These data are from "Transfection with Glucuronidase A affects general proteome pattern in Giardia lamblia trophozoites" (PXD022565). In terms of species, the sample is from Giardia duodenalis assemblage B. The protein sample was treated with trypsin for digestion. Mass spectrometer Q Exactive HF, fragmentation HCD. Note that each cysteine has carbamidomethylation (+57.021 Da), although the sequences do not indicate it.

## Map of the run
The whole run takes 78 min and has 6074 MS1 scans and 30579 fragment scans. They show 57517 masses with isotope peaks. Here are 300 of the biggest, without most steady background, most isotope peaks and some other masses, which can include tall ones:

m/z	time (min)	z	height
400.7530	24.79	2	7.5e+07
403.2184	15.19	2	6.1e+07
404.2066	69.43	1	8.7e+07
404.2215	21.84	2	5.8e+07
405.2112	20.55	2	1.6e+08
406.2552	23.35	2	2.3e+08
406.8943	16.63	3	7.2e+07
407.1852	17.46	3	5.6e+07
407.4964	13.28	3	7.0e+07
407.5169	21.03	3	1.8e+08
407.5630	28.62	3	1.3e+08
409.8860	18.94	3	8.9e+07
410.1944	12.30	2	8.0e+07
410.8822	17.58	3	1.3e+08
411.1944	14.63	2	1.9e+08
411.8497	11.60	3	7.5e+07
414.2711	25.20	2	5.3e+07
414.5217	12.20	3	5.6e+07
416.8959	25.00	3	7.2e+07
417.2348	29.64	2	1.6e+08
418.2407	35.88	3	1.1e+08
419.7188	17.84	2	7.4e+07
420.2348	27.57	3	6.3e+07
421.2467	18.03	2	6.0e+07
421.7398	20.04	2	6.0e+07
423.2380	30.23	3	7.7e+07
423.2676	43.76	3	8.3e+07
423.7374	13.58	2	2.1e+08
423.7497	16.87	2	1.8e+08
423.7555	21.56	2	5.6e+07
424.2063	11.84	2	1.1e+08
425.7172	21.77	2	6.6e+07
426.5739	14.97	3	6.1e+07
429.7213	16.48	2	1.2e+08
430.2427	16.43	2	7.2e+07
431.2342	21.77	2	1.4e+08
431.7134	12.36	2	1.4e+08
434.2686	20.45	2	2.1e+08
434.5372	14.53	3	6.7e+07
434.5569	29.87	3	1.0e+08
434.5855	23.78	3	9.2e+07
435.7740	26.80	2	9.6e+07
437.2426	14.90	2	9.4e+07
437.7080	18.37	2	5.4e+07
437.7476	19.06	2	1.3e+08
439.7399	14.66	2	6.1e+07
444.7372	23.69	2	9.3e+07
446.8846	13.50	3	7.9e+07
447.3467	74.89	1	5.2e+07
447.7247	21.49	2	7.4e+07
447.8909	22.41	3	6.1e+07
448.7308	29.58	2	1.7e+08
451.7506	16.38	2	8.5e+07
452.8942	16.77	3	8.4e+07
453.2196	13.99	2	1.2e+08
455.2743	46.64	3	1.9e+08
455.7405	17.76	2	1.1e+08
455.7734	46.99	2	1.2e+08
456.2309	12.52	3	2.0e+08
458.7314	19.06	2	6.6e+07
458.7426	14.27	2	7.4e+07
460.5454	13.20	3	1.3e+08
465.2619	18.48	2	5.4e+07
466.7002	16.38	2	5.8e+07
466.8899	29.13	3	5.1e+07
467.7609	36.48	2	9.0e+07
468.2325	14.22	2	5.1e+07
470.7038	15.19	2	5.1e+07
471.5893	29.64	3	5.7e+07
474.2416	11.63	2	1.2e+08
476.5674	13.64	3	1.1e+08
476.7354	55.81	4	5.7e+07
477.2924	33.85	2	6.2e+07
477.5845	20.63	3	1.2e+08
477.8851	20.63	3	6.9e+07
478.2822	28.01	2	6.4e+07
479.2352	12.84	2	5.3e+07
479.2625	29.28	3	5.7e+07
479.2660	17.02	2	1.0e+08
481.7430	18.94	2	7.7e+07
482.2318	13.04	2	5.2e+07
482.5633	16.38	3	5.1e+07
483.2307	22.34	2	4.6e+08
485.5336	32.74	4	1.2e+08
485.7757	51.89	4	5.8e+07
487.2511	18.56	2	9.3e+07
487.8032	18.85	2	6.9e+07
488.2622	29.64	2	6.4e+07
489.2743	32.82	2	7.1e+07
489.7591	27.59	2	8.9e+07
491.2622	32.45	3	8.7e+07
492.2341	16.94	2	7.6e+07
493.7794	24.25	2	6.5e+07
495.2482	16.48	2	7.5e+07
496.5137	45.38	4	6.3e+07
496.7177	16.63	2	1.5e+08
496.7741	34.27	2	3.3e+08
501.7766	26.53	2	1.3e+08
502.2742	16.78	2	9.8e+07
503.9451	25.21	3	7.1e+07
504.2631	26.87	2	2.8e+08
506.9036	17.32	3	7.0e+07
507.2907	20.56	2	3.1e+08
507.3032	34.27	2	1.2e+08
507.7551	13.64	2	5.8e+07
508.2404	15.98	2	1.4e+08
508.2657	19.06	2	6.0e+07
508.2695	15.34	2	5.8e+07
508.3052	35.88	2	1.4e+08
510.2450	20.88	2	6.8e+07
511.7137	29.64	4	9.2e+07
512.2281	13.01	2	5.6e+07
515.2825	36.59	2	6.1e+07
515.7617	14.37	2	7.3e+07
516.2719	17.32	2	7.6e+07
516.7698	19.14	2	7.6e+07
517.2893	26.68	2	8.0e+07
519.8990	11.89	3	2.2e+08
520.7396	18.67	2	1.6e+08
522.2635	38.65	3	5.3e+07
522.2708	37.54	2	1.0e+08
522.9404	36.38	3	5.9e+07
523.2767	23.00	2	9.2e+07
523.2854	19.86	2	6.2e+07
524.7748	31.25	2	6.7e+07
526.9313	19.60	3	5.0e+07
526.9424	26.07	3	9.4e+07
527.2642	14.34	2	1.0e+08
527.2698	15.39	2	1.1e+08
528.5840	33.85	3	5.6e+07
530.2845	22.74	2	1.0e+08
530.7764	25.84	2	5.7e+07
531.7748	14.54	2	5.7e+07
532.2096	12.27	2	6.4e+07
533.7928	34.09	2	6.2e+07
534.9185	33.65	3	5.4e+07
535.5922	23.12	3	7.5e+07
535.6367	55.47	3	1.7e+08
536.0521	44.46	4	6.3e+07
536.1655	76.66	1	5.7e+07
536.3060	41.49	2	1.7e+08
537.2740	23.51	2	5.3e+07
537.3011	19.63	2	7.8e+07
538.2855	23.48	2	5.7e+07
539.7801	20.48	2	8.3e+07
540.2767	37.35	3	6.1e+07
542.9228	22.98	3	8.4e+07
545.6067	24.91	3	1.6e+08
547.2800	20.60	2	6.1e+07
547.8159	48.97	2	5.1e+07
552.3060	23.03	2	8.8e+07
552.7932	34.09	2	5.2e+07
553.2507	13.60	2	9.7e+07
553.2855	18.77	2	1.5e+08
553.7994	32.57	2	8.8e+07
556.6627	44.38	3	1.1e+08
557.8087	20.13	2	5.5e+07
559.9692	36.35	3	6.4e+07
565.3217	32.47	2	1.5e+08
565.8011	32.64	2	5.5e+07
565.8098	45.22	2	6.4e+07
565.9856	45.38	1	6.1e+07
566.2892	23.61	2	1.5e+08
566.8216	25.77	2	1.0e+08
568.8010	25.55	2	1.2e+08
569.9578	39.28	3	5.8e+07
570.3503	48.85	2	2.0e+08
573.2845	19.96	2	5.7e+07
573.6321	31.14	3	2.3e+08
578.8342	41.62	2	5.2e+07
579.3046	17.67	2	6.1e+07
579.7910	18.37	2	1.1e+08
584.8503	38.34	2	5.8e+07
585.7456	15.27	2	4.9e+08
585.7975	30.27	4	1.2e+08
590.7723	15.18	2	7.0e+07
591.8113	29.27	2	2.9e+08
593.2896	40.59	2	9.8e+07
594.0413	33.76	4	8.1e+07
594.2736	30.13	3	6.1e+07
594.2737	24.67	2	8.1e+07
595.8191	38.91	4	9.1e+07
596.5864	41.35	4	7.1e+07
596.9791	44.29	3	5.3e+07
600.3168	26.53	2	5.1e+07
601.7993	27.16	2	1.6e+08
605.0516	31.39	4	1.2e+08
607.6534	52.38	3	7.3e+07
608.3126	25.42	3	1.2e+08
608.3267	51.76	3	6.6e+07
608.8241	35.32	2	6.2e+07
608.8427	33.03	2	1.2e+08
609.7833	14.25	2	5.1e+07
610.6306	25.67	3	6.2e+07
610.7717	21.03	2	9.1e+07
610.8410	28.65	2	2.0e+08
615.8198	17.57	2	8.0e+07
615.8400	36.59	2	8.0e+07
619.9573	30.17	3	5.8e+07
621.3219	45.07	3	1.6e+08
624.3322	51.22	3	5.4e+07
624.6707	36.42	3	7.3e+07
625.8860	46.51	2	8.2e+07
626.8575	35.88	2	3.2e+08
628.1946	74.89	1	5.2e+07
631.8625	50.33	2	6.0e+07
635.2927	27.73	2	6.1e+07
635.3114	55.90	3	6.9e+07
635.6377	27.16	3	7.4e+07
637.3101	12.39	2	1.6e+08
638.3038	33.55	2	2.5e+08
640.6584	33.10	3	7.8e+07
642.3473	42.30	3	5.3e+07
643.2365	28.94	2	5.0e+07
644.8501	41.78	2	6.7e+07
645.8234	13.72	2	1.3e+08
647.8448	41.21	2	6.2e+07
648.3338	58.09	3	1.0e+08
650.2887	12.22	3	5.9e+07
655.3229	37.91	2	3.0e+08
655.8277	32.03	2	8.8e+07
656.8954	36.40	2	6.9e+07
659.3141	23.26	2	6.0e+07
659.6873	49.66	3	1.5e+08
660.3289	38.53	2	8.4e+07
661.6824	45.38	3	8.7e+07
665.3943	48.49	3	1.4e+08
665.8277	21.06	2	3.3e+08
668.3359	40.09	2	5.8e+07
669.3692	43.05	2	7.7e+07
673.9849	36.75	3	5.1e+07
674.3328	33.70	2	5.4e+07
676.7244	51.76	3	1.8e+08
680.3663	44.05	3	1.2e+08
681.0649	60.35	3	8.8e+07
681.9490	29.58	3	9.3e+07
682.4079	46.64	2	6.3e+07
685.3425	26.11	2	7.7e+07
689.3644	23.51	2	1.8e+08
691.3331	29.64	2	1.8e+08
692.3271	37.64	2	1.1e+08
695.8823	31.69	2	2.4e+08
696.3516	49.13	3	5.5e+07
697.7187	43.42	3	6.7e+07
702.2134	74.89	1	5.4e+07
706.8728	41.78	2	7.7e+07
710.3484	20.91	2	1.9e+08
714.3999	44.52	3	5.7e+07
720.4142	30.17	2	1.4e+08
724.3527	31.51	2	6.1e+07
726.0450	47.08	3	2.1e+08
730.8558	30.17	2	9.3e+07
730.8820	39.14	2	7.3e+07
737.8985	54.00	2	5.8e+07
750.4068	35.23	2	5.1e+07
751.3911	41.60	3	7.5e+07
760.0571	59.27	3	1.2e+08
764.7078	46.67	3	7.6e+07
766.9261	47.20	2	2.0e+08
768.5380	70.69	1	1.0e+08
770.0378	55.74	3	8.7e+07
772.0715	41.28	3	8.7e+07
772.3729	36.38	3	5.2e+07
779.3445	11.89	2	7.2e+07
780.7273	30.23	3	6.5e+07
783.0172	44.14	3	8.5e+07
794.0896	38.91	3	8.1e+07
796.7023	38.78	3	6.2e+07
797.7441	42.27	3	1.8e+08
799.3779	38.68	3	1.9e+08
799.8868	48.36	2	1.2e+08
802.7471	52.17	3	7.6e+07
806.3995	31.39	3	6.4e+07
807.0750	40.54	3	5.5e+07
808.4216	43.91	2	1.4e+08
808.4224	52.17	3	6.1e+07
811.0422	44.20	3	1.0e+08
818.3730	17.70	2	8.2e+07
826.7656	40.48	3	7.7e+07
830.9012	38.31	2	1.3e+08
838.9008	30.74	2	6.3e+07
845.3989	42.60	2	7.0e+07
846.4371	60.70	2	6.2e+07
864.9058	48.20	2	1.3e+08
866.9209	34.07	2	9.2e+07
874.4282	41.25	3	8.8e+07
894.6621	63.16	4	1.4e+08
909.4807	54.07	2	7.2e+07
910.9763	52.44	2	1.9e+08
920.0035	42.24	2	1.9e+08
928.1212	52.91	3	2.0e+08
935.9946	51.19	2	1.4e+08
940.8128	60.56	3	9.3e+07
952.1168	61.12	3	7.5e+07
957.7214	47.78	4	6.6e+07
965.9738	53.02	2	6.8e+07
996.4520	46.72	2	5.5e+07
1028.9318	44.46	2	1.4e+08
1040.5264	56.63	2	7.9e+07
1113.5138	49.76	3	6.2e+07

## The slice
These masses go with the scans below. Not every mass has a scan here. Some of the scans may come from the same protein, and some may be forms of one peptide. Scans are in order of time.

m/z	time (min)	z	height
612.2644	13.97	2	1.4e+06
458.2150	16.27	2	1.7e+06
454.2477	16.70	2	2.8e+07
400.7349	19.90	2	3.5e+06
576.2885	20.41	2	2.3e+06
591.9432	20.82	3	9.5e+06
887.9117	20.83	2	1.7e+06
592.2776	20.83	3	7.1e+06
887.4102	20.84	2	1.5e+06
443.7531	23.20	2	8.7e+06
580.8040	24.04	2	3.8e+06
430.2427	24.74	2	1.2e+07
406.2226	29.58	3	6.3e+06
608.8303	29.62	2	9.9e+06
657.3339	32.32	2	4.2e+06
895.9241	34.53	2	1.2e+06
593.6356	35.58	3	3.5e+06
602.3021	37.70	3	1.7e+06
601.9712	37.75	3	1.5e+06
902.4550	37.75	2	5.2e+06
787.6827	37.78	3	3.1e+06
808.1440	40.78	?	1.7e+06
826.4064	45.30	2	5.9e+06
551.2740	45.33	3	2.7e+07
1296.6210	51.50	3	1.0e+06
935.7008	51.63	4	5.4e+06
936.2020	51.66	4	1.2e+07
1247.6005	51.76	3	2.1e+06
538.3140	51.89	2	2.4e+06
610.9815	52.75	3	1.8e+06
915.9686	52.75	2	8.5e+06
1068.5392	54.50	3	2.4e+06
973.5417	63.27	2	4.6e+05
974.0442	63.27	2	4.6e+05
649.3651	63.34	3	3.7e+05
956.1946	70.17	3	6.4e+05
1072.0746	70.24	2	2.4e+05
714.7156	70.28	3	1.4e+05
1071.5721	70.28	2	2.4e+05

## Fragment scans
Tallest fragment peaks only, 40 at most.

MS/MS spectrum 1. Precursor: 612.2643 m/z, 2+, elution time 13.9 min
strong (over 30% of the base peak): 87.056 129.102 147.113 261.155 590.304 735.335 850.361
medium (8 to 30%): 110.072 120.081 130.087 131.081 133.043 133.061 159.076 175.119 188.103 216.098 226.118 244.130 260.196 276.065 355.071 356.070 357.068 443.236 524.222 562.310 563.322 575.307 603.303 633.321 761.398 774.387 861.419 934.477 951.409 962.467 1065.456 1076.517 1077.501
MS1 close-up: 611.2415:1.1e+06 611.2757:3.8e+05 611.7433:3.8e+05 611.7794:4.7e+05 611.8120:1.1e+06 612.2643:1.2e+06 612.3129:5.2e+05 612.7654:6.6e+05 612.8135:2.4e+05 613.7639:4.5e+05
Marked peaks:
- N immonium, 87.056
- y1-18, 129.102
- y1-17, 130.087
- a2, 131.081
- C(cam) immonium, 133.043
- y1, 147.113
- b2, 159.076
- y2, 260.196
- y9-18^2, 524.222
- y5, 575.307
- y6, 735.335
- y7, 850.361
- y8, 951.409
- y9, 1065.456
Ranked matches:
1) ASNTDCGEELK, probability 99%
Further peaks fit a co-eluting peptide: RNTAFPSSTNK, charge 2, m/z 611.81; its peaks: y2 261.155, b4 443.236, b5 590.304, y6 633.321, b7 774.387, b8 861.419, b9 962.467, b10 1076.517

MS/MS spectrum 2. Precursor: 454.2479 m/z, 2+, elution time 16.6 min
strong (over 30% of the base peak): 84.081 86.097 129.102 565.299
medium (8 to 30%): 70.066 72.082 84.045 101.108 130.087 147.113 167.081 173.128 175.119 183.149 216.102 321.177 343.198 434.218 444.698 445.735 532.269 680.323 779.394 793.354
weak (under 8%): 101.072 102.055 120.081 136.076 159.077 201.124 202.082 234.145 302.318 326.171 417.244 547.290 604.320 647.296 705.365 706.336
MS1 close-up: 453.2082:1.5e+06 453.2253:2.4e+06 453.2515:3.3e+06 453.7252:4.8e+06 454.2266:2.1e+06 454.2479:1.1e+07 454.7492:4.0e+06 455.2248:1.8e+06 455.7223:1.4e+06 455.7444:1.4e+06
Marked peaks:
- P immonium, 70.066
- V immonium, 72.082
- K-17 immonium, 84.081
- a1, 101.108
- F immonium, 120.081
- y1-18, 129.102
- y1-17, 130.087
- y1, 147.113
- y2, 234.145
- y3, 321.177
- b3-17, 326.171
- b3, 343.198
- precursor-17^2, 445.735
- y5-18, 547.290
- y5, 565.299
- y6, 680.323
- y7, 779.394
Ranked matches:
1) KVDPFSSK, probability 99%

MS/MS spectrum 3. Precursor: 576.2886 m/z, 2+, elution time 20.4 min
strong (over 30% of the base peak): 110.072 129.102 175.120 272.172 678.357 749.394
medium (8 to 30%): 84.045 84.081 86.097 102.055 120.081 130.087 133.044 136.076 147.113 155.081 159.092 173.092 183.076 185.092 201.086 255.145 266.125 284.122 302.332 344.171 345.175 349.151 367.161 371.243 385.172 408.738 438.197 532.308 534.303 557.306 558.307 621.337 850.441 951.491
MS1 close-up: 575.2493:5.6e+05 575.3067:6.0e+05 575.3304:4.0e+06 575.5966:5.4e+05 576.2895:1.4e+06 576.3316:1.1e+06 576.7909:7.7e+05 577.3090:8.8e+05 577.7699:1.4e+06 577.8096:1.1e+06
Marked peaks:
- E-18 immonium, 84.045
- a1, 102.055
- Y immonium, 136.076
- a2, 173.092
- y1, 175.120
- b2-18, 183.076
- b2, 201.086
- y2-17, 255.145
- y2, 272.172
- b3-18, 284.122
- int(ATTA), 345.175
- y3, 371.243
- b4-18, 385.172
- y4, 534.303
- y5, 621.337
- y6, 678.357
- y7, 749.394
- y8, 850.441
- y9, 951.491
Ranked matches:
1) EATTAGSYVPR, probability 99%

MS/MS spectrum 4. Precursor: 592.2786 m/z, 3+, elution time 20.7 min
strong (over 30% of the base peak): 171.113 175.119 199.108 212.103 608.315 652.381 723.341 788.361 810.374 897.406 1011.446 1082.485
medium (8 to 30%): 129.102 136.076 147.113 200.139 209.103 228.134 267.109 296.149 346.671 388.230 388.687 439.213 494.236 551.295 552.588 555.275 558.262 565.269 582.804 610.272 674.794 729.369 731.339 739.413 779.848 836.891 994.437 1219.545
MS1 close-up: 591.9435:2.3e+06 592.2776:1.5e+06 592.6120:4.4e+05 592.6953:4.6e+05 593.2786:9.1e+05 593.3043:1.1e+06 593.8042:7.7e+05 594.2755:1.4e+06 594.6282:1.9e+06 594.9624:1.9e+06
Marked peaks:
- Y immonium, 136.076
- a2, 171.113
- y1, 175.119
- b2, 199.108
- int(NI-28), 200.139
- int(HA), 209.103
- int(PN), 212.103
- int(NI), 228.134
- int(EH), 267.109
- y5-17^2, 296.149
- b6^2, 346.671
- y3, 388.230
- b8^2, 439.213
- int(NIEH), 494.236
- y4, 551.295
- b5, 555.275
- y15^3, 558.262
- y5, 608.315
- y11^2, 610.272
- y12^2, 674.794
- y6, 723.341
- y13^2, 731.339
- y14-17^2, 779.848
- y14^2, 788.361
- y7, 810.374
- y15^2, 836.891
- y8, 897.406
- y9, 1011.446
- y10, 1082.485
- y11, 1219.545
Ranked matches:
1) TPNIEHANSSDGYNVR selected as M+1, probability 99%

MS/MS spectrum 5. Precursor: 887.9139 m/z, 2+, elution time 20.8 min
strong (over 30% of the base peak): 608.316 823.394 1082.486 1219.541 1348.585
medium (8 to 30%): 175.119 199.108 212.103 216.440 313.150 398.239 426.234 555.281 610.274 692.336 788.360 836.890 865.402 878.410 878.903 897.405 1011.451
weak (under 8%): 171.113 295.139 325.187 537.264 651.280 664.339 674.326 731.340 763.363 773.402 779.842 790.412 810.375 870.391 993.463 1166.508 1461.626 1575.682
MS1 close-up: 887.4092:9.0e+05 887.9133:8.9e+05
Marked peaks:
- a2, 171.113
- y1, 175.119
- b2, 199.108
- int(PN), 212.103
- b3-18, 295.139
- b3, 313.150
- int(PNI), 325.187
- a4, 398.239
- b4, 426.234
- b5-18, 537.264
- b5, 555.281
- y5, 608.316
- y11^2, 610.274
- a6, 664.339
- b6-18, 674.326
- b6, 692.336
- y13^2, 731.340
- y14-17^2, 779.842
- y14^2, 788.360
- y7, 810.375
- y15^2, 836.890
- precursor-18^2, 878.410
- precursor-17^2, 878.903
- y8, 897.405
- y9, 1011.451
- y10, 1082.486
- b11, 1166.508
- y11, 1219.541
- y12, 1348.585
Ranked matches:
1) TPNIEHANSSDGYNVR selected as M+1, probability 99%

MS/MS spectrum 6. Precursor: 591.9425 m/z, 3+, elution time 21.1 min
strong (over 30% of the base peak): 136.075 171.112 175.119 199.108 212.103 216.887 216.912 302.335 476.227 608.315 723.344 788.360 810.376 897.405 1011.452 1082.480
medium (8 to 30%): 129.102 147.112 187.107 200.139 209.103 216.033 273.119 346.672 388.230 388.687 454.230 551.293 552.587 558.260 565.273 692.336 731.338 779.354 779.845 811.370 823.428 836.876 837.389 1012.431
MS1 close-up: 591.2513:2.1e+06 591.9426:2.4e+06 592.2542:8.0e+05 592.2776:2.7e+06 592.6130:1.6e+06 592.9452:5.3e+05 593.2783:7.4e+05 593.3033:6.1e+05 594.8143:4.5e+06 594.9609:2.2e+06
Marked peaks:
- Y immonium, 136.075
- a2, 171.112
- y1, 175.119
- b2, 199.108
- int(HA), 209.103
- int(PN), 212.103
- int(ANS), 273.119
- b6^2, 346.672
- y3, 388.230
- int(PNIE), 454.230
- y4, 551.293
- y15^3, 558.260
- y5, 608.315
- b6, 692.336
- y6, 723.344
- y13^2, 731.338
- y14-18^2, 779.354
- y14-17^2, 779.845
- y14^2, 788.360
- y7, 810.376
- y8, 897.405
- y9, 1011.452
- y10, 1082.480
Ranked matches:
1) TPNIEHANSSDGYNVR, probability 99%

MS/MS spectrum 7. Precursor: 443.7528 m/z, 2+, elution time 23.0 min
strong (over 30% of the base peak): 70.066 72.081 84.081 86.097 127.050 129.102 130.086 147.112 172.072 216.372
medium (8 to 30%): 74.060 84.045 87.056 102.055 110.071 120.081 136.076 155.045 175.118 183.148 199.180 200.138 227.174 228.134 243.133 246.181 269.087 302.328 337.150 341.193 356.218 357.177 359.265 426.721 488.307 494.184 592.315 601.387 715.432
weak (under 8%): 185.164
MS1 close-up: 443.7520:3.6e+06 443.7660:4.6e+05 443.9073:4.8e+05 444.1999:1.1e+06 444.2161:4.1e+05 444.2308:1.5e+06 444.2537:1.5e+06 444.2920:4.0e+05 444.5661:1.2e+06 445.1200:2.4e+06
Marked peaks:
- V immonium, 72.081
- E-18 immonium, 84.045
- K-17 immonium, 84.081
- L/I immonium, 86.097
- N immonium, 87.056
- E immonium, 102.055
- y1-18, 129.102
- y1-17, 130.086
- y1, 147.112
- b2-17, 155.045
- b2, 172.072
- int(NL-28), 200.138
- int(NL), 228.134
- int(LE), 243.133
- y2, 246.181
- b3-17, 269.087
- int(LEL), 356.218
- int(NLE), 357.177
- y3, 359.265
- y4, 488.307
- y5, 601.387
- y6, 715.432
Ranked matches:
1) GNNLELVK, probability 99%

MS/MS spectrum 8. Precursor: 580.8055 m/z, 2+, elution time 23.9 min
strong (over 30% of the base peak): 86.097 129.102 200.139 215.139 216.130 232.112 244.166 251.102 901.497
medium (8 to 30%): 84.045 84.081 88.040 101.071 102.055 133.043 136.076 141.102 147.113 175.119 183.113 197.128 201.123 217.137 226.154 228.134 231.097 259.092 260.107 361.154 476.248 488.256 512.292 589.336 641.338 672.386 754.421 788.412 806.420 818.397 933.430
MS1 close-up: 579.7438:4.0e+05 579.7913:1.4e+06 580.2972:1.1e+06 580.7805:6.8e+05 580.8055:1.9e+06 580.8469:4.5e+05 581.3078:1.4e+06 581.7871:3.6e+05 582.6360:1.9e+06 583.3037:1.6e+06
Marked peaks:
- E-18 immonium, 84.045
- K-17 immonium, 84.081
- L/I immonium, 86.097
- D immonium, 88.040
- Q immonium, 101.071
- a1, 102.055
- y1-18, 129.102
- y1, 147.113
- a2, 215.139
- y4, 476.248
- y5, 589.336
Ranked matches:
1) ELNDVLSNQK selected as M+1, probability 55%
2) none of these, probability 45%

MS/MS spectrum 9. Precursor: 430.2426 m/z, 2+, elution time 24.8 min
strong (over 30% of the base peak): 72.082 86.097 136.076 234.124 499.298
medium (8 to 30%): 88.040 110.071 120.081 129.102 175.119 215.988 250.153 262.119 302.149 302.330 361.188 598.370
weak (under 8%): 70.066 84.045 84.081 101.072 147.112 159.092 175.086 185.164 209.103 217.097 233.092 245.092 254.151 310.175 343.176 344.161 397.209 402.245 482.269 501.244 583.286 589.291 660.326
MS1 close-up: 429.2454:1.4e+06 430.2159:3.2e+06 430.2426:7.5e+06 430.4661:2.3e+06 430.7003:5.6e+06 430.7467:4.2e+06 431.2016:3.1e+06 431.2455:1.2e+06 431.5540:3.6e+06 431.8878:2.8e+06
Marked peaks:
- P immonium, 70.066
- V immonium, 72.082
- F immonium, 120.081
- y1, 175.119
- a2, 234.124
- b2-17, 245.092
- y5^2, 250.153
- int(VPG), 254.151
- b2, 262.119
- b3-18, 343.176
- b3-17, 344.161
- b3, 361.188
- y4, 402.245
- y5-17, 482.269
- y5, 499.298
- y6, 598.370
Ranked matches:
1) NFVPGVAR, probability 98%

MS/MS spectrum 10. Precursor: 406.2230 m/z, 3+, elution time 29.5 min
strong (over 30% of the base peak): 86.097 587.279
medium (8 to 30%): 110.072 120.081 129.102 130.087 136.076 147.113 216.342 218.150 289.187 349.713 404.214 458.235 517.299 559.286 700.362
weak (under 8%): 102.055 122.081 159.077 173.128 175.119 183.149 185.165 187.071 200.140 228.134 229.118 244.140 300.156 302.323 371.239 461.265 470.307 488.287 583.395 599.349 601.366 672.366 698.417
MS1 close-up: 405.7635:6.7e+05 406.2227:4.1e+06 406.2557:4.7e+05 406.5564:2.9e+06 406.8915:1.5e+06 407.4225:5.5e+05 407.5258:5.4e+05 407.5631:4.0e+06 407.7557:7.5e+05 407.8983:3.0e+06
Marked peaks:
- L/I immonium, 86.097
- E immonium, 102.055
- y1-18, 129.102
- y1-17, 130.087
- y1, 147.113
- int(DA-28), 159.077
- int(DA), 187.071
- y2-18, 200.140
- y2, 218.150
- int(ID), 229.118
- b2, 244.140
- y3, 289.187
- int(IDA), 300.156
- y4, 404.214
- b4, 458.235
- y5, 517.299
- a5, 559.286
- b5, 587.279
- a6, 672.366
- b6, 700.362
Ranked matches:
1) SRVDELIDAAK, probability 99%

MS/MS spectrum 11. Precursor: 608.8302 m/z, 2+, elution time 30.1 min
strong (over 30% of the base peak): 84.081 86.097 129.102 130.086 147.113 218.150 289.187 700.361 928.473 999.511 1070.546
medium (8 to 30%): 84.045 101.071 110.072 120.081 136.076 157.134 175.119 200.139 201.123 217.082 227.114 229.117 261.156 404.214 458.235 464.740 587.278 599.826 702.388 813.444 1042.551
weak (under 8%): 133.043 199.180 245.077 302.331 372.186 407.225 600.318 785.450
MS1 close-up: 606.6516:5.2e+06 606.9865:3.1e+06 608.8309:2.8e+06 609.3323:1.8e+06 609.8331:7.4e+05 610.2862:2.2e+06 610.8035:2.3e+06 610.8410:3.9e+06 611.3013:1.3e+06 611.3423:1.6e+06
Same neutral mass as scan 10, at another charge. Recurring here: that scan's b4, b5, b6, y1, y2, y3 and y4.
Marked peaks:
- E-18 immonium, 84.045
- K-17 immonium, 84.081
- L/I immonium, 86.097
- y1-18, 129.102
- y1-17, 130.086
- y1, 147.113
- y2-18, 200.139
- y2-17, 201.123
- int(DE-28), 217.082
- y2, 218.150
- b2-17, 227.114
- int(ID), 229.117
- int(DE), 245.077
- y3, 289.187
- y4, 404.214
- b7^2, 407.225
- b4, 458.235
- b8^2, 464.740
- b5, 587.278
- precursor-18^2, 599.826
- precursor-17^2, 600.318
- b6, 700.361
- a7, 785.450
- b7, 813.444
- b8, 928.473
- b9, 999.511
- a10, 1042.551
- b10, 1070.546
Ranked matches:
1) SRVDELIDAAK, probability 99%

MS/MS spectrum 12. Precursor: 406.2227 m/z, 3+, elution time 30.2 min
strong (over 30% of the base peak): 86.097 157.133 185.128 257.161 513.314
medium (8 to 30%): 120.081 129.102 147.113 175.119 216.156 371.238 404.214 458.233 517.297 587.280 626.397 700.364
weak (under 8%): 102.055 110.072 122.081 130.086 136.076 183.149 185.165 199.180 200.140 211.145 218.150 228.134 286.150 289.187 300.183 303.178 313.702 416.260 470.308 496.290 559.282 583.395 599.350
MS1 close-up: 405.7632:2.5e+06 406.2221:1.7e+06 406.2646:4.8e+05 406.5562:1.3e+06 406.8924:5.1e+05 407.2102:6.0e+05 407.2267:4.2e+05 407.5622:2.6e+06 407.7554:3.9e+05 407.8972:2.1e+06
Same neutral mass as scan 11, at another charge and at about the same time. Recurring here: scan 11's b4, b5, b6, y1, y2, y3 and y4.
Marked peaks:
- L/I immonium, 86.097
- E immonium, 102.055
- y1-18, 129.102
- y1-17, 130.086
- y1, 147.113
- y2-18, 200.140
- y2, 218.150
- y3, 289.187
- y4, 404.214
- b4, 458.233
- y5, 517.297
- a5, 559.282
- b5, 587.280
- b6, 700.364
Ranked matches:
1) SRVDELIDAAK, probability 99%

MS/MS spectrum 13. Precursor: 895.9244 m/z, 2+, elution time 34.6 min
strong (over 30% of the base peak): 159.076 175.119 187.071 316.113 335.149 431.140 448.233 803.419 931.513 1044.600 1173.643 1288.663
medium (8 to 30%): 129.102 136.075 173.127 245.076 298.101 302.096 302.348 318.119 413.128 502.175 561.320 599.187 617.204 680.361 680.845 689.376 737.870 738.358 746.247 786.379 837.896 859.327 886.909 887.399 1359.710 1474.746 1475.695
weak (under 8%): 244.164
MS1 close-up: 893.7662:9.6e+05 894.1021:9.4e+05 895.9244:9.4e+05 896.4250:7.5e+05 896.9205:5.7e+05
Marked peaks: nothing assigned
Ranked matches: unassigned
Part of the spectrum fits: DAEDADELKNQILCR, charge 2, m/z 895.42; its peaks: y1 175.119, b2 187.071, b3 316.113, y2 335.149, b4 431.140, y3 448.233, b5 502.175, y4 561.320, b6 617.204, y5 689.376, b7 746.247, y6 803.419, b8 859.327, y7 931.513, y8 1044.600, y9 1173.643, y10 1288.663, y11 1359.710

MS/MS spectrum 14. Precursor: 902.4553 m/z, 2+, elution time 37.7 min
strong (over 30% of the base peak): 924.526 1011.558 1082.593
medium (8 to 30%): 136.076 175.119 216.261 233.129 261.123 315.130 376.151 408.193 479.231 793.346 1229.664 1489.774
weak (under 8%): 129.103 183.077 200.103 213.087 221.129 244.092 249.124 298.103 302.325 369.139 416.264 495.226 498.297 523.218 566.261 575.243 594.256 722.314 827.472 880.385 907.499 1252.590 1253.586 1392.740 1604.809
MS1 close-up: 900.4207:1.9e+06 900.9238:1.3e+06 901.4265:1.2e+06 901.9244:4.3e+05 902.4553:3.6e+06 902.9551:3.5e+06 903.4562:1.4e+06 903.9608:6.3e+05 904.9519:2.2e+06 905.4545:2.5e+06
Marked peaks:
- Y immonium, 136.076
- y1, 175.119
- b2-17, 183.077
- b2, 200.103
- int(DP), 213.087
- int(PY-28), 233.129
- int(QD), 244.092
- int(PY), 261.123
- b3-17, 298.103
- b3, 315.130
- int(DPY), 376.151
- int(PYF), 408.193
- y3, 416.264
- int(PYFA), 479.231
- y4-17, 498.297
- int(DPYF), 523.218
- int(PYFAS), 566.261
- b5, 575.243
- b6, 722.314
- b7, 793.346
- y7, 827.472
- b8, 880.385
- y8-17, 907.499
- y8, 924.526
- y9, 1011.558
- y10, 1082.593
- y11, 1229.664
- y12, 1392.740
- y13, 1489.774
- y14, 1604.809
Ranked matches:
1) AQDPYFASPPTNVQIR, probability 99%

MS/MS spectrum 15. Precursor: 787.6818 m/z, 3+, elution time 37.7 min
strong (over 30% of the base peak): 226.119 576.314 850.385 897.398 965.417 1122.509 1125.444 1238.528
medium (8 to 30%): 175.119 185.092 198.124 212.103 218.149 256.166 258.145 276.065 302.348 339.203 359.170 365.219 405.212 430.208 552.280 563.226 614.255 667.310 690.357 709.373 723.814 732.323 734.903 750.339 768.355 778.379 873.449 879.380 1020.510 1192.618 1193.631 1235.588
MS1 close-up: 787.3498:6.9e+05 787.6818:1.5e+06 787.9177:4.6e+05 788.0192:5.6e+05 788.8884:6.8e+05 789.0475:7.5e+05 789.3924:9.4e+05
Marked peaks:
- int(PQ-28), 198.124
- int(NP), 212.103
- y2, 218.149
- int(PQ), 226.119
- b2, 258.145
- int(CD), 276.065
- int(PQL), 339.203
- int(PNF), 359.170
- y3, 365.219
- b3, 405.212
- int(PNFA), 430.208
- b4, 552.280
- y9^2, 563.226
- y5, 576.314
- int(PQLCD), 614.255
- b5, 667.310
- y6, 690.357
- y12-17^2, 723.814
- y12^2, 732.323
- b6-18, 750.339
- b6, 768.355
- y7, 850.385
- b7-18, 879.380
- b7, 897.398
- y8, 965.417
- b9, 1122.509
- y9, 1125.444
- b10, 1235.588
- y10, 1238.528
Ranked matches:
1) KEFFDTEPQLCDCNPNFAK selected as M+1, probability 99%

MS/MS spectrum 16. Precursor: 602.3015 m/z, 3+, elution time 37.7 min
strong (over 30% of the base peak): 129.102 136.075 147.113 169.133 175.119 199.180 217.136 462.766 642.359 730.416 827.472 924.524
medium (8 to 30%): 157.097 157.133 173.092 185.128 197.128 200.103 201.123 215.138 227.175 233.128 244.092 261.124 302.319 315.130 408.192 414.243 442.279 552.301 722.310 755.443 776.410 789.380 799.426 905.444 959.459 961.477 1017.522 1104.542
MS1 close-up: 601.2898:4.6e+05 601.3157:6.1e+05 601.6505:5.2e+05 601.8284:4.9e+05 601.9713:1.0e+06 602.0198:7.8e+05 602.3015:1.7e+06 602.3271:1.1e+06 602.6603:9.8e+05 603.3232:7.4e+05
Marked peaks:
- Y immonium, 136.075
- y1, 175.119
- b2, 200.103
- b3, 315.130
- int(PYF), 408.192
- y7^2, 414.243
- y8^2, 462.766
- b6, 722.310
- y6, 730.416
- y7, 827.472
- y8, 924.524
Ranked matches:
1) AQDPYFASPPTNVQIR selected as M+1, probability 90%

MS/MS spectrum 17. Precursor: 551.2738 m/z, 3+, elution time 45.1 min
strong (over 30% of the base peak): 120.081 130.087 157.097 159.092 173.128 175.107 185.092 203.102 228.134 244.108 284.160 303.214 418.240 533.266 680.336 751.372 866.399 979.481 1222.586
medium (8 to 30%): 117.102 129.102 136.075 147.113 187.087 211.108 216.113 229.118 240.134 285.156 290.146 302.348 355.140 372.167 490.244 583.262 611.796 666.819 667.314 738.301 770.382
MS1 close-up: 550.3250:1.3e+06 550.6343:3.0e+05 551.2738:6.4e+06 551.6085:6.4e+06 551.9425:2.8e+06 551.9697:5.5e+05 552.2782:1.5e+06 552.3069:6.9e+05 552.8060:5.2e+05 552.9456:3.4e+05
Marked peaks:
- F immonium, 120.081
- y1-18, 129.102
- y1-17, 130.087
- y1, 147.113
- W immonium, 159.092
- a2, 175.107
- b2-18, 185.092
- b2, 203.102
- int(GW-28), 216.113
- int(VQ), 228.134
- int(LD), 229.118
- int(GW), 244.108
- b3-18, 284.160
- int(VQG), 285.156
- y2, 303.214
- int(QGW), 372.167
- y3, 418.240
- y8^2, 490.244
- y4, 533.266
- y10^2, 611.796
- y11-18^2, 666.819
- y11-17^2, 667.314
- y5, 680.336
- y6, 751.372
- y7, 866.399
- y8, 979.481
- y10, 1222.586
Ranked matches:
1) TTVQGWLDAFDDRK, probability 99%

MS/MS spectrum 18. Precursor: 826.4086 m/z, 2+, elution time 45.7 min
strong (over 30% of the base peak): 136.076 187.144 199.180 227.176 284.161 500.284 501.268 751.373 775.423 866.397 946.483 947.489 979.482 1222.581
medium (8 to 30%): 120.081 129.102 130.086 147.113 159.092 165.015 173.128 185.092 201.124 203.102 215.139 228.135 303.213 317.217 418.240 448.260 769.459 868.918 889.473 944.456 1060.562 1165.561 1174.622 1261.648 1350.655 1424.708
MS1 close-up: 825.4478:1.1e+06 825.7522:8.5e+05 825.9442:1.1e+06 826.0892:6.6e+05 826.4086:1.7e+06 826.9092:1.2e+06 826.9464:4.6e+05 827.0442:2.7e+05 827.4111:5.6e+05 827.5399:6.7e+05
The same neutral mass as scan 17, at another charge. Recurring here: that scan's b2, y1, y2, y3, y6, y7, y8 and y10.
Marked peaks:
- F immonium, 120.081
- y1-18, 129.102
- y1-17, 130.086
- y1, 147.113
- W immonium, 159.092
- b2-18, 185.092
- b2, 203.102
- b3-18, 284.161
- y2, 303.213
- y3, 418.240
- y6, 751.373
- y7, 866.397
- y8, 979.482
- y9, 1165.561
- y10, 1222.581
Ranked matches:
1) TTVQGWLDAFDDRK, probability 99%
Further peaks fit a co-eluting peptide: IIYSNIGNPMVMGLK, charge 2, m/z 825.44; its peaks: b2 227.176, y3 317.217, y4 448.260, y7 775.423, y9 946.483

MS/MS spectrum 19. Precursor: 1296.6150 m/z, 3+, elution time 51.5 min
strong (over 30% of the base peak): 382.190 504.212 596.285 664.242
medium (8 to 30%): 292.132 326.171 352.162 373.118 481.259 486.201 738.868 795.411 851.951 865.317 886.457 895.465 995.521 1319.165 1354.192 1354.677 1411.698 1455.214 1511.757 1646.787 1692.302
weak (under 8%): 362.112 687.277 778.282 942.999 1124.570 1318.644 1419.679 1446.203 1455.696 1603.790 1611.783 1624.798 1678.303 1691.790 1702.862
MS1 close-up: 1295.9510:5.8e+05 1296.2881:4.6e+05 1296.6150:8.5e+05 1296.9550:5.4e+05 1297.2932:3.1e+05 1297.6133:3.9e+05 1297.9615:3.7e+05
Marked peaks:
- y2, 292.132
- int(PDL), 326.171
- int(HVD), 352.162
- int(SNC), 362.112
- int(CPD), 373.118
- b3, 382.190
- b4, 481.259
- y4-18, 486.201
- y4, 504.212
- b5, 596.285
- y5, 664.242
- b14^2, 738.868
- y6, 778.282
- b15^2, 795.411
- b16^2, 851.951
- y7, 865.317
- b17-18^2, 886.457
- b17^2, 895.465
- b18-18^2, 942.999
- b19^2, 995.521
- b26^2, 1319.165
- b27^2, 1354.677
- b28^2, 1411.698
- b29-18^2, 1446.203
- b29^2, 1455.214
- b30^2, 1511.757
- b32-17^2, 1603.790
- b33^2, 1692.302
Ranked matches:
1) MLHVDPTERPTAAGLLSLSGSN[+0.9840]TSSLANSLSNCPDLC selected as M+1, probability 55%
2) MLHVDPTERPTAAGLLSLSGSNTSSLAN[+0.9840]SLSNCPDLC selected as M+1, probability 35%

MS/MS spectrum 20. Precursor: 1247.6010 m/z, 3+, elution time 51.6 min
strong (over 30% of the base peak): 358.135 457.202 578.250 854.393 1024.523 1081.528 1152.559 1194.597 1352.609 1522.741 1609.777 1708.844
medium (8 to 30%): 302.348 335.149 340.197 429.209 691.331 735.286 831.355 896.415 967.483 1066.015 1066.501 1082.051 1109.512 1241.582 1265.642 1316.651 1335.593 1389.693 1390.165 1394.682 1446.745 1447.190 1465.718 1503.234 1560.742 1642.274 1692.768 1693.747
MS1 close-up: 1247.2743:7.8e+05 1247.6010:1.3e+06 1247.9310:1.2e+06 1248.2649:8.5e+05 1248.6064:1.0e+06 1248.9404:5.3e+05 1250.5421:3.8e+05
Marked peaks:
- y2, 335.149
- int(PNK), 340.197
- b3, 358.135
- a4, 429.209
- b4, 457.202
- y4, 578.250
- y5, 691.331
- b6, 735.286
- b7-17, 831.355
- y6, 854.393
- y7, 967.483
- y18^2, 1024.523
- b18^2, 1066.015
- y8, 1081.528
- b19^2, 1109.512
- y9, 1152.559
- y21^2, 1194.597
- precursor-17^3, 1241.582
- y10, 1265.642
- b11-17, 1335.593
- b11, 1352.609
- y24^2, 1389.693
- y11, 1394.682
- y12, 1465.718
- y26^2, 1503.234
- y13, 1522.741
- y27^2, 1560.742
- y14, 1609.777
- y28^2, 1642.274
- b14, 1692.768
- y15, 1708.844
Ranked matches:
1) NENVYDLNFKDPENPNKVSGAELANIYLGWCR selected as M+1, probability 99%

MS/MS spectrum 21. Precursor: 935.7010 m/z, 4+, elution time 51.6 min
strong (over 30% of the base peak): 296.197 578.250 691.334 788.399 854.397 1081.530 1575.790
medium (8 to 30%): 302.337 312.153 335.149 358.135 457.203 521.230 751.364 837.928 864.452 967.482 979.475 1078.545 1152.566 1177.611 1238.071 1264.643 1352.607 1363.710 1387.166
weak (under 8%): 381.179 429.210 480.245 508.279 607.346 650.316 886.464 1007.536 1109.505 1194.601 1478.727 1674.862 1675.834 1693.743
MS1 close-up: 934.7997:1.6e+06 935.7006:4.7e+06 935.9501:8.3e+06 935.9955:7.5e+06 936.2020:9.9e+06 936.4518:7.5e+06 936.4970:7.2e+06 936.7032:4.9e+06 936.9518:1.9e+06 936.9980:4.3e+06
Marked peaks:
- y2, 335.149
- b3, 358.135
- a4, 429.210
- b4, 457.203
- y3, 521.230
- y4, 578.250
- y5, 691.334
- y6, 854.397
- y7, 967.482
- y8, 1081.530
- b9, 1109.505
- y9, 1152.566
- y21^2, 1194.601
- b22^2, 1238.071
- b11, 1352.607
- b25^2, 1387.166
Ranked matches:
1) NENVYDLNFKDPENPNKVSGAELANIYLGWCR, probability 90%
Further peaks fit a co-eluting peptide: VPVPDVSVVDLTCTLEK, charge 2, m/z 936.00; its peaks: b3 296.197, b5 508.279, b6 607.346, y5 650.316, y6 751.364, y7 864.452, y8 979.475, b10 1007.536, y9 1078.545, y10 1177.611, y11 1264.643, y12 1363.710, y14 1575.790, y15 1674.862

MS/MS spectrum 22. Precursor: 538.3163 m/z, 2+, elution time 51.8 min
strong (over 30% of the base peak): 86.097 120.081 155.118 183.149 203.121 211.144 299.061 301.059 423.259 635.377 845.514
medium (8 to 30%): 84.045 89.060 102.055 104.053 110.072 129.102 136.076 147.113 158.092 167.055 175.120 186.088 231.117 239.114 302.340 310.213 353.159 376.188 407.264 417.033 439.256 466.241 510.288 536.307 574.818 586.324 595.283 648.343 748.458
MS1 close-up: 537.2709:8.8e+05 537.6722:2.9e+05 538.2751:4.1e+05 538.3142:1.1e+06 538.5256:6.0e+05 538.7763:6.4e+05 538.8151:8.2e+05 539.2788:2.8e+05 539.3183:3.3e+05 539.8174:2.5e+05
Marked peaks:
- E-18 immonium, 84.045
- L/I immonium, 86.097
- E immonium, 102.055
- M immonium, 104.053
- F immonium, 120.081
- y1-18, 129.102
- y1, 147.113
- int(PL-28), 183.149
- a2, 203.121
- int(PL), 211.144
- b2, 231.117
- int(PLV), 310.213
- int(VEF), 376.188
- y3, 407.264
- y7^2, 423.259
- int(PLVE), 439.256
- y4, 536.307
- int(PLVEF), 586.324
- y5, 635.377
- y6, 748.458
- y7, 845.514
Ranked matches:
1) VMPLVEFLK, probability 99%

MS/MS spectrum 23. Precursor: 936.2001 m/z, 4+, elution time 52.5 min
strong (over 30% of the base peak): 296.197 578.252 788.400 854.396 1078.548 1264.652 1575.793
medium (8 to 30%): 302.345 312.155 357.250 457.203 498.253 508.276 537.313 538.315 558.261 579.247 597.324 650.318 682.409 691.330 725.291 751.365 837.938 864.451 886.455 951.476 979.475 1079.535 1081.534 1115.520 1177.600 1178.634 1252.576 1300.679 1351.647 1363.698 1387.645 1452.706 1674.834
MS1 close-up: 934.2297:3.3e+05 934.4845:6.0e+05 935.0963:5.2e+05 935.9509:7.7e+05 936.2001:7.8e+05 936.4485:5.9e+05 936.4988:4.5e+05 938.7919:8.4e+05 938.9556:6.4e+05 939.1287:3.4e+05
Marked peaks:
- b4, 457.203
- y4, 578.252
- y5, 691.330
- y6, 854.396
- y8, 1081.534
- y22^2, 1252.576
- b25^2, 1387.645
Ranked matches:
1) NENVYDLNFKDPEN[+0.9840]PNKVSGAELANIYLGWCR selected as M+1, probability 20%
2) NENVYDLNFKDPENPN[+0.9840]KVSGAELANIYLGWCR selected as M+1, probability 20%
3) NENVYDLN[+0.9840]FKDPENPNKVSGAELANIYLGWCR selected as M+1, probability 10%
4) NENVYDLNFKDPENPNKVSGAELANIYLGWCR selected as M+2, probability 10%
5) none of these, probability 40%

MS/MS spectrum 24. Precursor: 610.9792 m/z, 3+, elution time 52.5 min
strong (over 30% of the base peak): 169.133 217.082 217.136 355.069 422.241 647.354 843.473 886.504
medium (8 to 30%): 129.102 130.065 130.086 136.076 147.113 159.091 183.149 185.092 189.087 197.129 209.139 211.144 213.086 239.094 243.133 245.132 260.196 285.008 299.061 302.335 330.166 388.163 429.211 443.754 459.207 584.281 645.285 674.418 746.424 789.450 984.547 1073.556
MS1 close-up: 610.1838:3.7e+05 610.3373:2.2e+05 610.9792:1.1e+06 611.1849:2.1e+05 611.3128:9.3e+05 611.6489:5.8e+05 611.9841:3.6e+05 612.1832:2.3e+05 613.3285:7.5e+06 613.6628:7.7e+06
Marked peaks:
- y1-18, 129.102
- y1-17, 130.086
- y1, 147.113
- W immonium, 159.091
- a2, 189.087
- b2, 217.082
- y2, 260.196
- b3, 330.166
- int(MQQ), 388.163
- y7^2, 422.241
- int(LEW), 429.211
- b4, 459.207
- int(PVMQQ), 584.281
- b5, 645.285
- y5, 647.354
- y6, 746.424
- y7, 843.473
- y9, 1073.556
Ranked matches:
1) SELEWLTEPVMQQIK, probability 99%

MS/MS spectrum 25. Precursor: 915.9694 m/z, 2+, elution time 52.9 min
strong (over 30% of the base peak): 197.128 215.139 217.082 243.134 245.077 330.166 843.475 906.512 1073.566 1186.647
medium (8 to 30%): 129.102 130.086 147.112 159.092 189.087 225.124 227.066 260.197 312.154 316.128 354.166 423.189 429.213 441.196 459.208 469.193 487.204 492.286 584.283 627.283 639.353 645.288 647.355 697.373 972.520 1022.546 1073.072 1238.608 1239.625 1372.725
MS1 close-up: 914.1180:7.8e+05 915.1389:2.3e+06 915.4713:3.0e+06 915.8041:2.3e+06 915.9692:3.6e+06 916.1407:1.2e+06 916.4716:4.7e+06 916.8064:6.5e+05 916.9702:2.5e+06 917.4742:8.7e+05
The same neutral mass as scan 24, at another charge and at about the same time. Shared peaks include that scan's b3, b4, b5, y1, y2, y5, y7 and y9.
Marked peaks:
- y1-18, 129.102
- y1-17, 130.086
- y1, 147.112
- W immonium, 159.092
- a2, 189.087
- int(PV), 197.128
- int(LT), 215.139
- b2, 217.082
- int(EL-18), 225.124
- int(EL), 243.134
- y2, 260.197
- b3-18, 312.154
- int(EW), 316.128
- b3, 330.166
- int(LEW), 429.213
- b4-18, 441.196
- b4, 459.208
- int(PVMQQ), 584.283
- b5-18, 627.283
- b5, 645.288
- y5, 647.355
- int(PVMQQI), 697.373
- y7, 843.475
- y8, 972.520
- y9, 1073.566
- y10, 1186.647
- y11, 1372.725
Ranked matches:
1) SELEWLTEPVMQQIK, probability 99%

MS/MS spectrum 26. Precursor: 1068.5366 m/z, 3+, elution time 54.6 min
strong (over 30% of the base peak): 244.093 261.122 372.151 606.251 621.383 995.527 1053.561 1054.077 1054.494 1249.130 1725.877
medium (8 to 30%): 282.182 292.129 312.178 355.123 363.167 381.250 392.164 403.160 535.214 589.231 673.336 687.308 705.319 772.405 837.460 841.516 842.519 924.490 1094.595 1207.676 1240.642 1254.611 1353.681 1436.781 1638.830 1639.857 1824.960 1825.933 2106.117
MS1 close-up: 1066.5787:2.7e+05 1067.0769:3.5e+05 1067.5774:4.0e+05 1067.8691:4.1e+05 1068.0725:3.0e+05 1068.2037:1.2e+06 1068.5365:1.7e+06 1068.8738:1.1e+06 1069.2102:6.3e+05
Marked peaks:
- b2, 244.093
- int(PY), 261.122
- int(PAL), 282.182
- int(QY), 292.129
- y2, 312.178
- b3-17, 355.123
- int(QYA), 363.167
- b3, 372.151
- int(PALV), 381.250
- int(PYM), 392.164
- b4, 535.214
- b5, 606.251
- y5, 621.383
- int(PYMPAL), 673.336
- b6-18, 687.308
- b6, 705.319
- y7, 837.460
- y8, 924.490
- y9, 995.527
- y20^2, 1053.561
- y10, 1094.595
- y11, 1207.676
- y23^2, 1249.130
- y13, 1436.781
- y15, 1638.830
- y16, 1725.877
- y20, 2106.117
Ranked matches:
1) DQQYAVPYMPALVSSDTQLVASSEPLVHR selected as M+2, probability 99%

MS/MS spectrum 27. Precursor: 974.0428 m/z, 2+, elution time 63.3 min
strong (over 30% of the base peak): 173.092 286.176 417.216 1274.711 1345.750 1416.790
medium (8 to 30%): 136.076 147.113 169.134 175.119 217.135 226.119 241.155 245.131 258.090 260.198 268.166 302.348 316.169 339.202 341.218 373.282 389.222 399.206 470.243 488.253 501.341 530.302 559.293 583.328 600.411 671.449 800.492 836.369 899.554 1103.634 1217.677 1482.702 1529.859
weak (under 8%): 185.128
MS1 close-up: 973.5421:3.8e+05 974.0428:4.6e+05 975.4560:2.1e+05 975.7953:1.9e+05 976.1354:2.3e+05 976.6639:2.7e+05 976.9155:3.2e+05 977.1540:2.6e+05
Marked peaks:
- y1, 147.113
- b2, 173.092
- int(AL), 185.128
- int(LM-28), 217.135
- int(LM), 245.131
- y2, 260.198
- b3-18, 268.166
- b3, 286.176
- int(ALM), 316.169
- int(VQL), 341.218
- y3, 373.282
- a4, 389.222
- b4-18, 399.206
- b4, 417.216
- y4, 501.341
- b5, 530.302
- b6-18, 583.328
- y5, 600.411
- y6, 671.449
- y7, 800.492
- y8, 899.554
- y10, 1103.634
- y11, 1217.677
- y12, 1274.711
- y13, 1345.750
- y14, 1416.790
- y15, 1529.859
Ranked matches:
1) TALMIAAGNGFVEAVQLLK selected as M+1, probability 99%

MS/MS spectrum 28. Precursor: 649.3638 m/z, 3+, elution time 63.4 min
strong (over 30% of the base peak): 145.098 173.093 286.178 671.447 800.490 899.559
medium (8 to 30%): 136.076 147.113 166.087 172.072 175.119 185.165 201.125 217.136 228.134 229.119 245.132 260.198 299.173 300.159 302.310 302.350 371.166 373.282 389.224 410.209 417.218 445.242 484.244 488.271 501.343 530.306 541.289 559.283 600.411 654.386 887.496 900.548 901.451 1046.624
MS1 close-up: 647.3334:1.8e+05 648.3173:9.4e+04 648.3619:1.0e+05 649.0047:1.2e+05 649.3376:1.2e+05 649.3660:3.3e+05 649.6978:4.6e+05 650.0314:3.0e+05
Marked peaks:
- a2, 145.098
- y1, 147.113
- int(GN), 172.072
- b2, 173.093
- int(VE-28), 201.125
- int(LM-28), 217.136
- int(VQ), 228.134
- int(VE), 229.119
- int(LM), 245.132
- y2, 260.198
- b3, 286.178
- int(AVQ), 299.173
- y3, 373.282
- a4, 389.224
- b4, 417.218
- y4, 501.343
- b5, 530.306
- y5, 600.411
- y6, 671.447
- y7, 800.490
- y17^2, 887.496
- y8, 899.559
- y9, 1046.624
Ranked matches:
1) TALMIAAGNGFVEAVQLLK, probability 99%

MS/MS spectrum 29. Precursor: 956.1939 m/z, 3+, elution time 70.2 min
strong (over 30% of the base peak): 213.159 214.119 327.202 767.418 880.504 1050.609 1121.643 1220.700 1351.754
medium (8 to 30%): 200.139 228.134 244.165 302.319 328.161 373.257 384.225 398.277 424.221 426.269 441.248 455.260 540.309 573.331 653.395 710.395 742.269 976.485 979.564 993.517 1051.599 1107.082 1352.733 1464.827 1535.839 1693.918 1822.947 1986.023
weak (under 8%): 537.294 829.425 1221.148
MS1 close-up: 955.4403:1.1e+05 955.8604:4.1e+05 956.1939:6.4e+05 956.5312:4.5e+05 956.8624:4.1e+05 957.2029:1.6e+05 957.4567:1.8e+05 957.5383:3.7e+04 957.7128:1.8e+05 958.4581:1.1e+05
Marked peaks:
- int(IN-28), 200.139
- b2, 213.159
- int(VN), 214.119
- int(IN), 228.134
- b3, 327.202
- int(NVGG), 328.161
- y3, 373.257
- a4, 398.277
- b4, 426.269
- b6, 540.309
- y5, 573.331
- b7, 653.395
- y6, 710.395
- y7, 767.418
- y8, 880.504
- y9, 979.564
- y19^2, 993.517
- y10, 1050.609
- y21^2, 1107.082
- y11, 1121.643
- y12, 1220.700
- y13, 1351.754
- y14, 1464.827
- y17, 1693.918
- y19, 1986.023
Ranked matches:
1) LVNVGGINIYEGTALMVAAVLGHAEVVR selected as M+1, probability 98%

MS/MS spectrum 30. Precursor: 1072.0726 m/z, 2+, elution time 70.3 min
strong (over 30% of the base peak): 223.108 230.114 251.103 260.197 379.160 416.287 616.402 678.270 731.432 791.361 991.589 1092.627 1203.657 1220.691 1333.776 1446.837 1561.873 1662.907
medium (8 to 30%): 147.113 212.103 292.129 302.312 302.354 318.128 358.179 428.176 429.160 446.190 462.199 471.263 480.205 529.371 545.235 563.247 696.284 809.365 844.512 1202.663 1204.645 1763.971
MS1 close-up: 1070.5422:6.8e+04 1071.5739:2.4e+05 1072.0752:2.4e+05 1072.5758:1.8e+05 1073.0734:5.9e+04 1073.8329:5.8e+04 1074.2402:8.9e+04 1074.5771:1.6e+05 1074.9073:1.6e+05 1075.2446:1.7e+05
Marked peaks:
- y1, 147.113
- int(QT-18), 212.103
- a2, 223.108
- int(QT), 230.114
- b2, 251.103
- y2, 260.197
- int(YQ), 292.129
- int(TTD), 318.128
- b3, 379.160
- y4, 416.287
- int(QTTD), 446.190
- b4-18, 462.199
- b4, 480.205
- y5, 529.371
- b5-18, 563.247
- y6, 616.402
- b6-18, 678.270
- b6, 696.284
- y7, 731.432
- b7-18, 791.361
- b7, 809.365
- y8, 844.512
- y9, 991.589
- y10, 1092.627
- y11-18, 1202.663
- y11-17, 1203.657
- y11, 1220.691
- y12, 1333.776
- y13, 1446.837
- y14, 1561.873
- y15, 1662.907
- y16, 1763.971
Ranked matches:
1) SYQTTDLIQTFIDSLGVLK selected as M+1, probability 99%

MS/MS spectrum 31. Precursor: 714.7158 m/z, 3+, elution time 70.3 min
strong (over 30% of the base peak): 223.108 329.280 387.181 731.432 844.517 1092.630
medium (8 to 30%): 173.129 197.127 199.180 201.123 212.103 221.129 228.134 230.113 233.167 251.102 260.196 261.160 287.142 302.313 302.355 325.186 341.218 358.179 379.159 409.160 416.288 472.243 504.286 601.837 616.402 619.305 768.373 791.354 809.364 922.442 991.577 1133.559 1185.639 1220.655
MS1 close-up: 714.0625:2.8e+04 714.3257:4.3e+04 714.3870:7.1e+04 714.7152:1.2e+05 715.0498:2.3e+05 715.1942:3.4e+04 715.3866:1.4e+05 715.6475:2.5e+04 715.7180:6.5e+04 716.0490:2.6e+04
Marked peaks:
- int(SL-28), 173.129
- int(SL), 201.123
- int(QT-18), 212.103
- a2, 223.108
- int(QT), 230.113
- b2, 251.102
- y2, 260.196
- int(FI), 261.160
- b3, 379.159
- y4, 416.288
- y11-18^2, 601.837
- y6, 616.402
- y7, 731.432
- b7-18, 791.354
- b7, 809.364
- y8, 844.517
- b8, 922.442
- y9, 991.577
- y10, 1092.630
- b10-18, 1133.559
Ranked matches:
1) SYQTTDLIQTFIDSLGVLK, probability 99%

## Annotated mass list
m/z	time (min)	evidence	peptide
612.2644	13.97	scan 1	ASNTDCGEELK
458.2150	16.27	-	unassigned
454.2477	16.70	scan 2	KVDPFSSK
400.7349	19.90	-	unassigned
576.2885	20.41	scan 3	EATTAGSYVPR
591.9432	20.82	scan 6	TPNIEHANSSDGYNVR
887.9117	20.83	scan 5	TPNIEHANSSDGYNVR selected as M+1
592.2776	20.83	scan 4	TPNIEHANSSDGYNVR selected as M+1
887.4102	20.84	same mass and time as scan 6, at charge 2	TPNIEHANSSDGYNVR
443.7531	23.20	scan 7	GNNLELVK
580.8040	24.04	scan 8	ELNDVLSNQK selected as M+1 (uncertain)
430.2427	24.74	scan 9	NFVPGVAR
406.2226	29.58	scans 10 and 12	SRVDELIDAAK
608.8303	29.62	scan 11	SRVDELIDAAK
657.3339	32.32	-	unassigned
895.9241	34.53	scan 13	unassigned
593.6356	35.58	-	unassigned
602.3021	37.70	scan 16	AQDPYFASPPTNVQIR selected as M+1
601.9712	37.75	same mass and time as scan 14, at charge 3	AQDPYFASPPTNVQIR
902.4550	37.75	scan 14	AQDPYFASPPTNVQIR
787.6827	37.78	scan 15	KEFFDTEPQLCDCNPNFAK selected as M+1
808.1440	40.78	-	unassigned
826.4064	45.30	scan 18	TTVQGWLDAFDDRK
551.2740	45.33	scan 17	TTVQGWLDAFDDRK
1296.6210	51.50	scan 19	MLHVDPTERPTAAGLLSLSGSN[+0.9840]TSSLANSLSNCPDLC selected as M+1 (uncertain)
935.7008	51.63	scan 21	NENVYDLNFKDPENPNKVSGAELANIYLGWCR
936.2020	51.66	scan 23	NENVYDLNFKDPEN[+0.9840]PNKVSGAELANIYLGWCR selected as M+1 (only a guess)
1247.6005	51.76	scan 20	NENVYDLNFKDPENPNKVSGAELANIYLGWCR selected as M+1
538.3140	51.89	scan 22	VMPLVEFLK
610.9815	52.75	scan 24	SELEWLTEPVMQQIK
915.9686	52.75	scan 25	SELEWLTEPVMQQIK
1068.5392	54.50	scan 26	DQQYAVPYMPALVSSDTQLVASSEPLVHR selected as M+2
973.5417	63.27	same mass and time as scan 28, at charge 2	TALMIAAGNGFVEAVQLLK
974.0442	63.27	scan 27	TALMIAAGNGFVEAVQLLK selected as M+1
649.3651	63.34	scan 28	TALMIAAGNGFVEAVQLLK
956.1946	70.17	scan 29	LVNVGGINIYEGTALMVAAVLGHAEVVR selected as M+1
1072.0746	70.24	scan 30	SYQTTDLIQTFIDSLGVLK selected as M+1
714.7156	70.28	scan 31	SYQTTDLIQTFIDSLGVLK
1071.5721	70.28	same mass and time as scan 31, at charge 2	SYQTTDLIQTFIDSLGVLK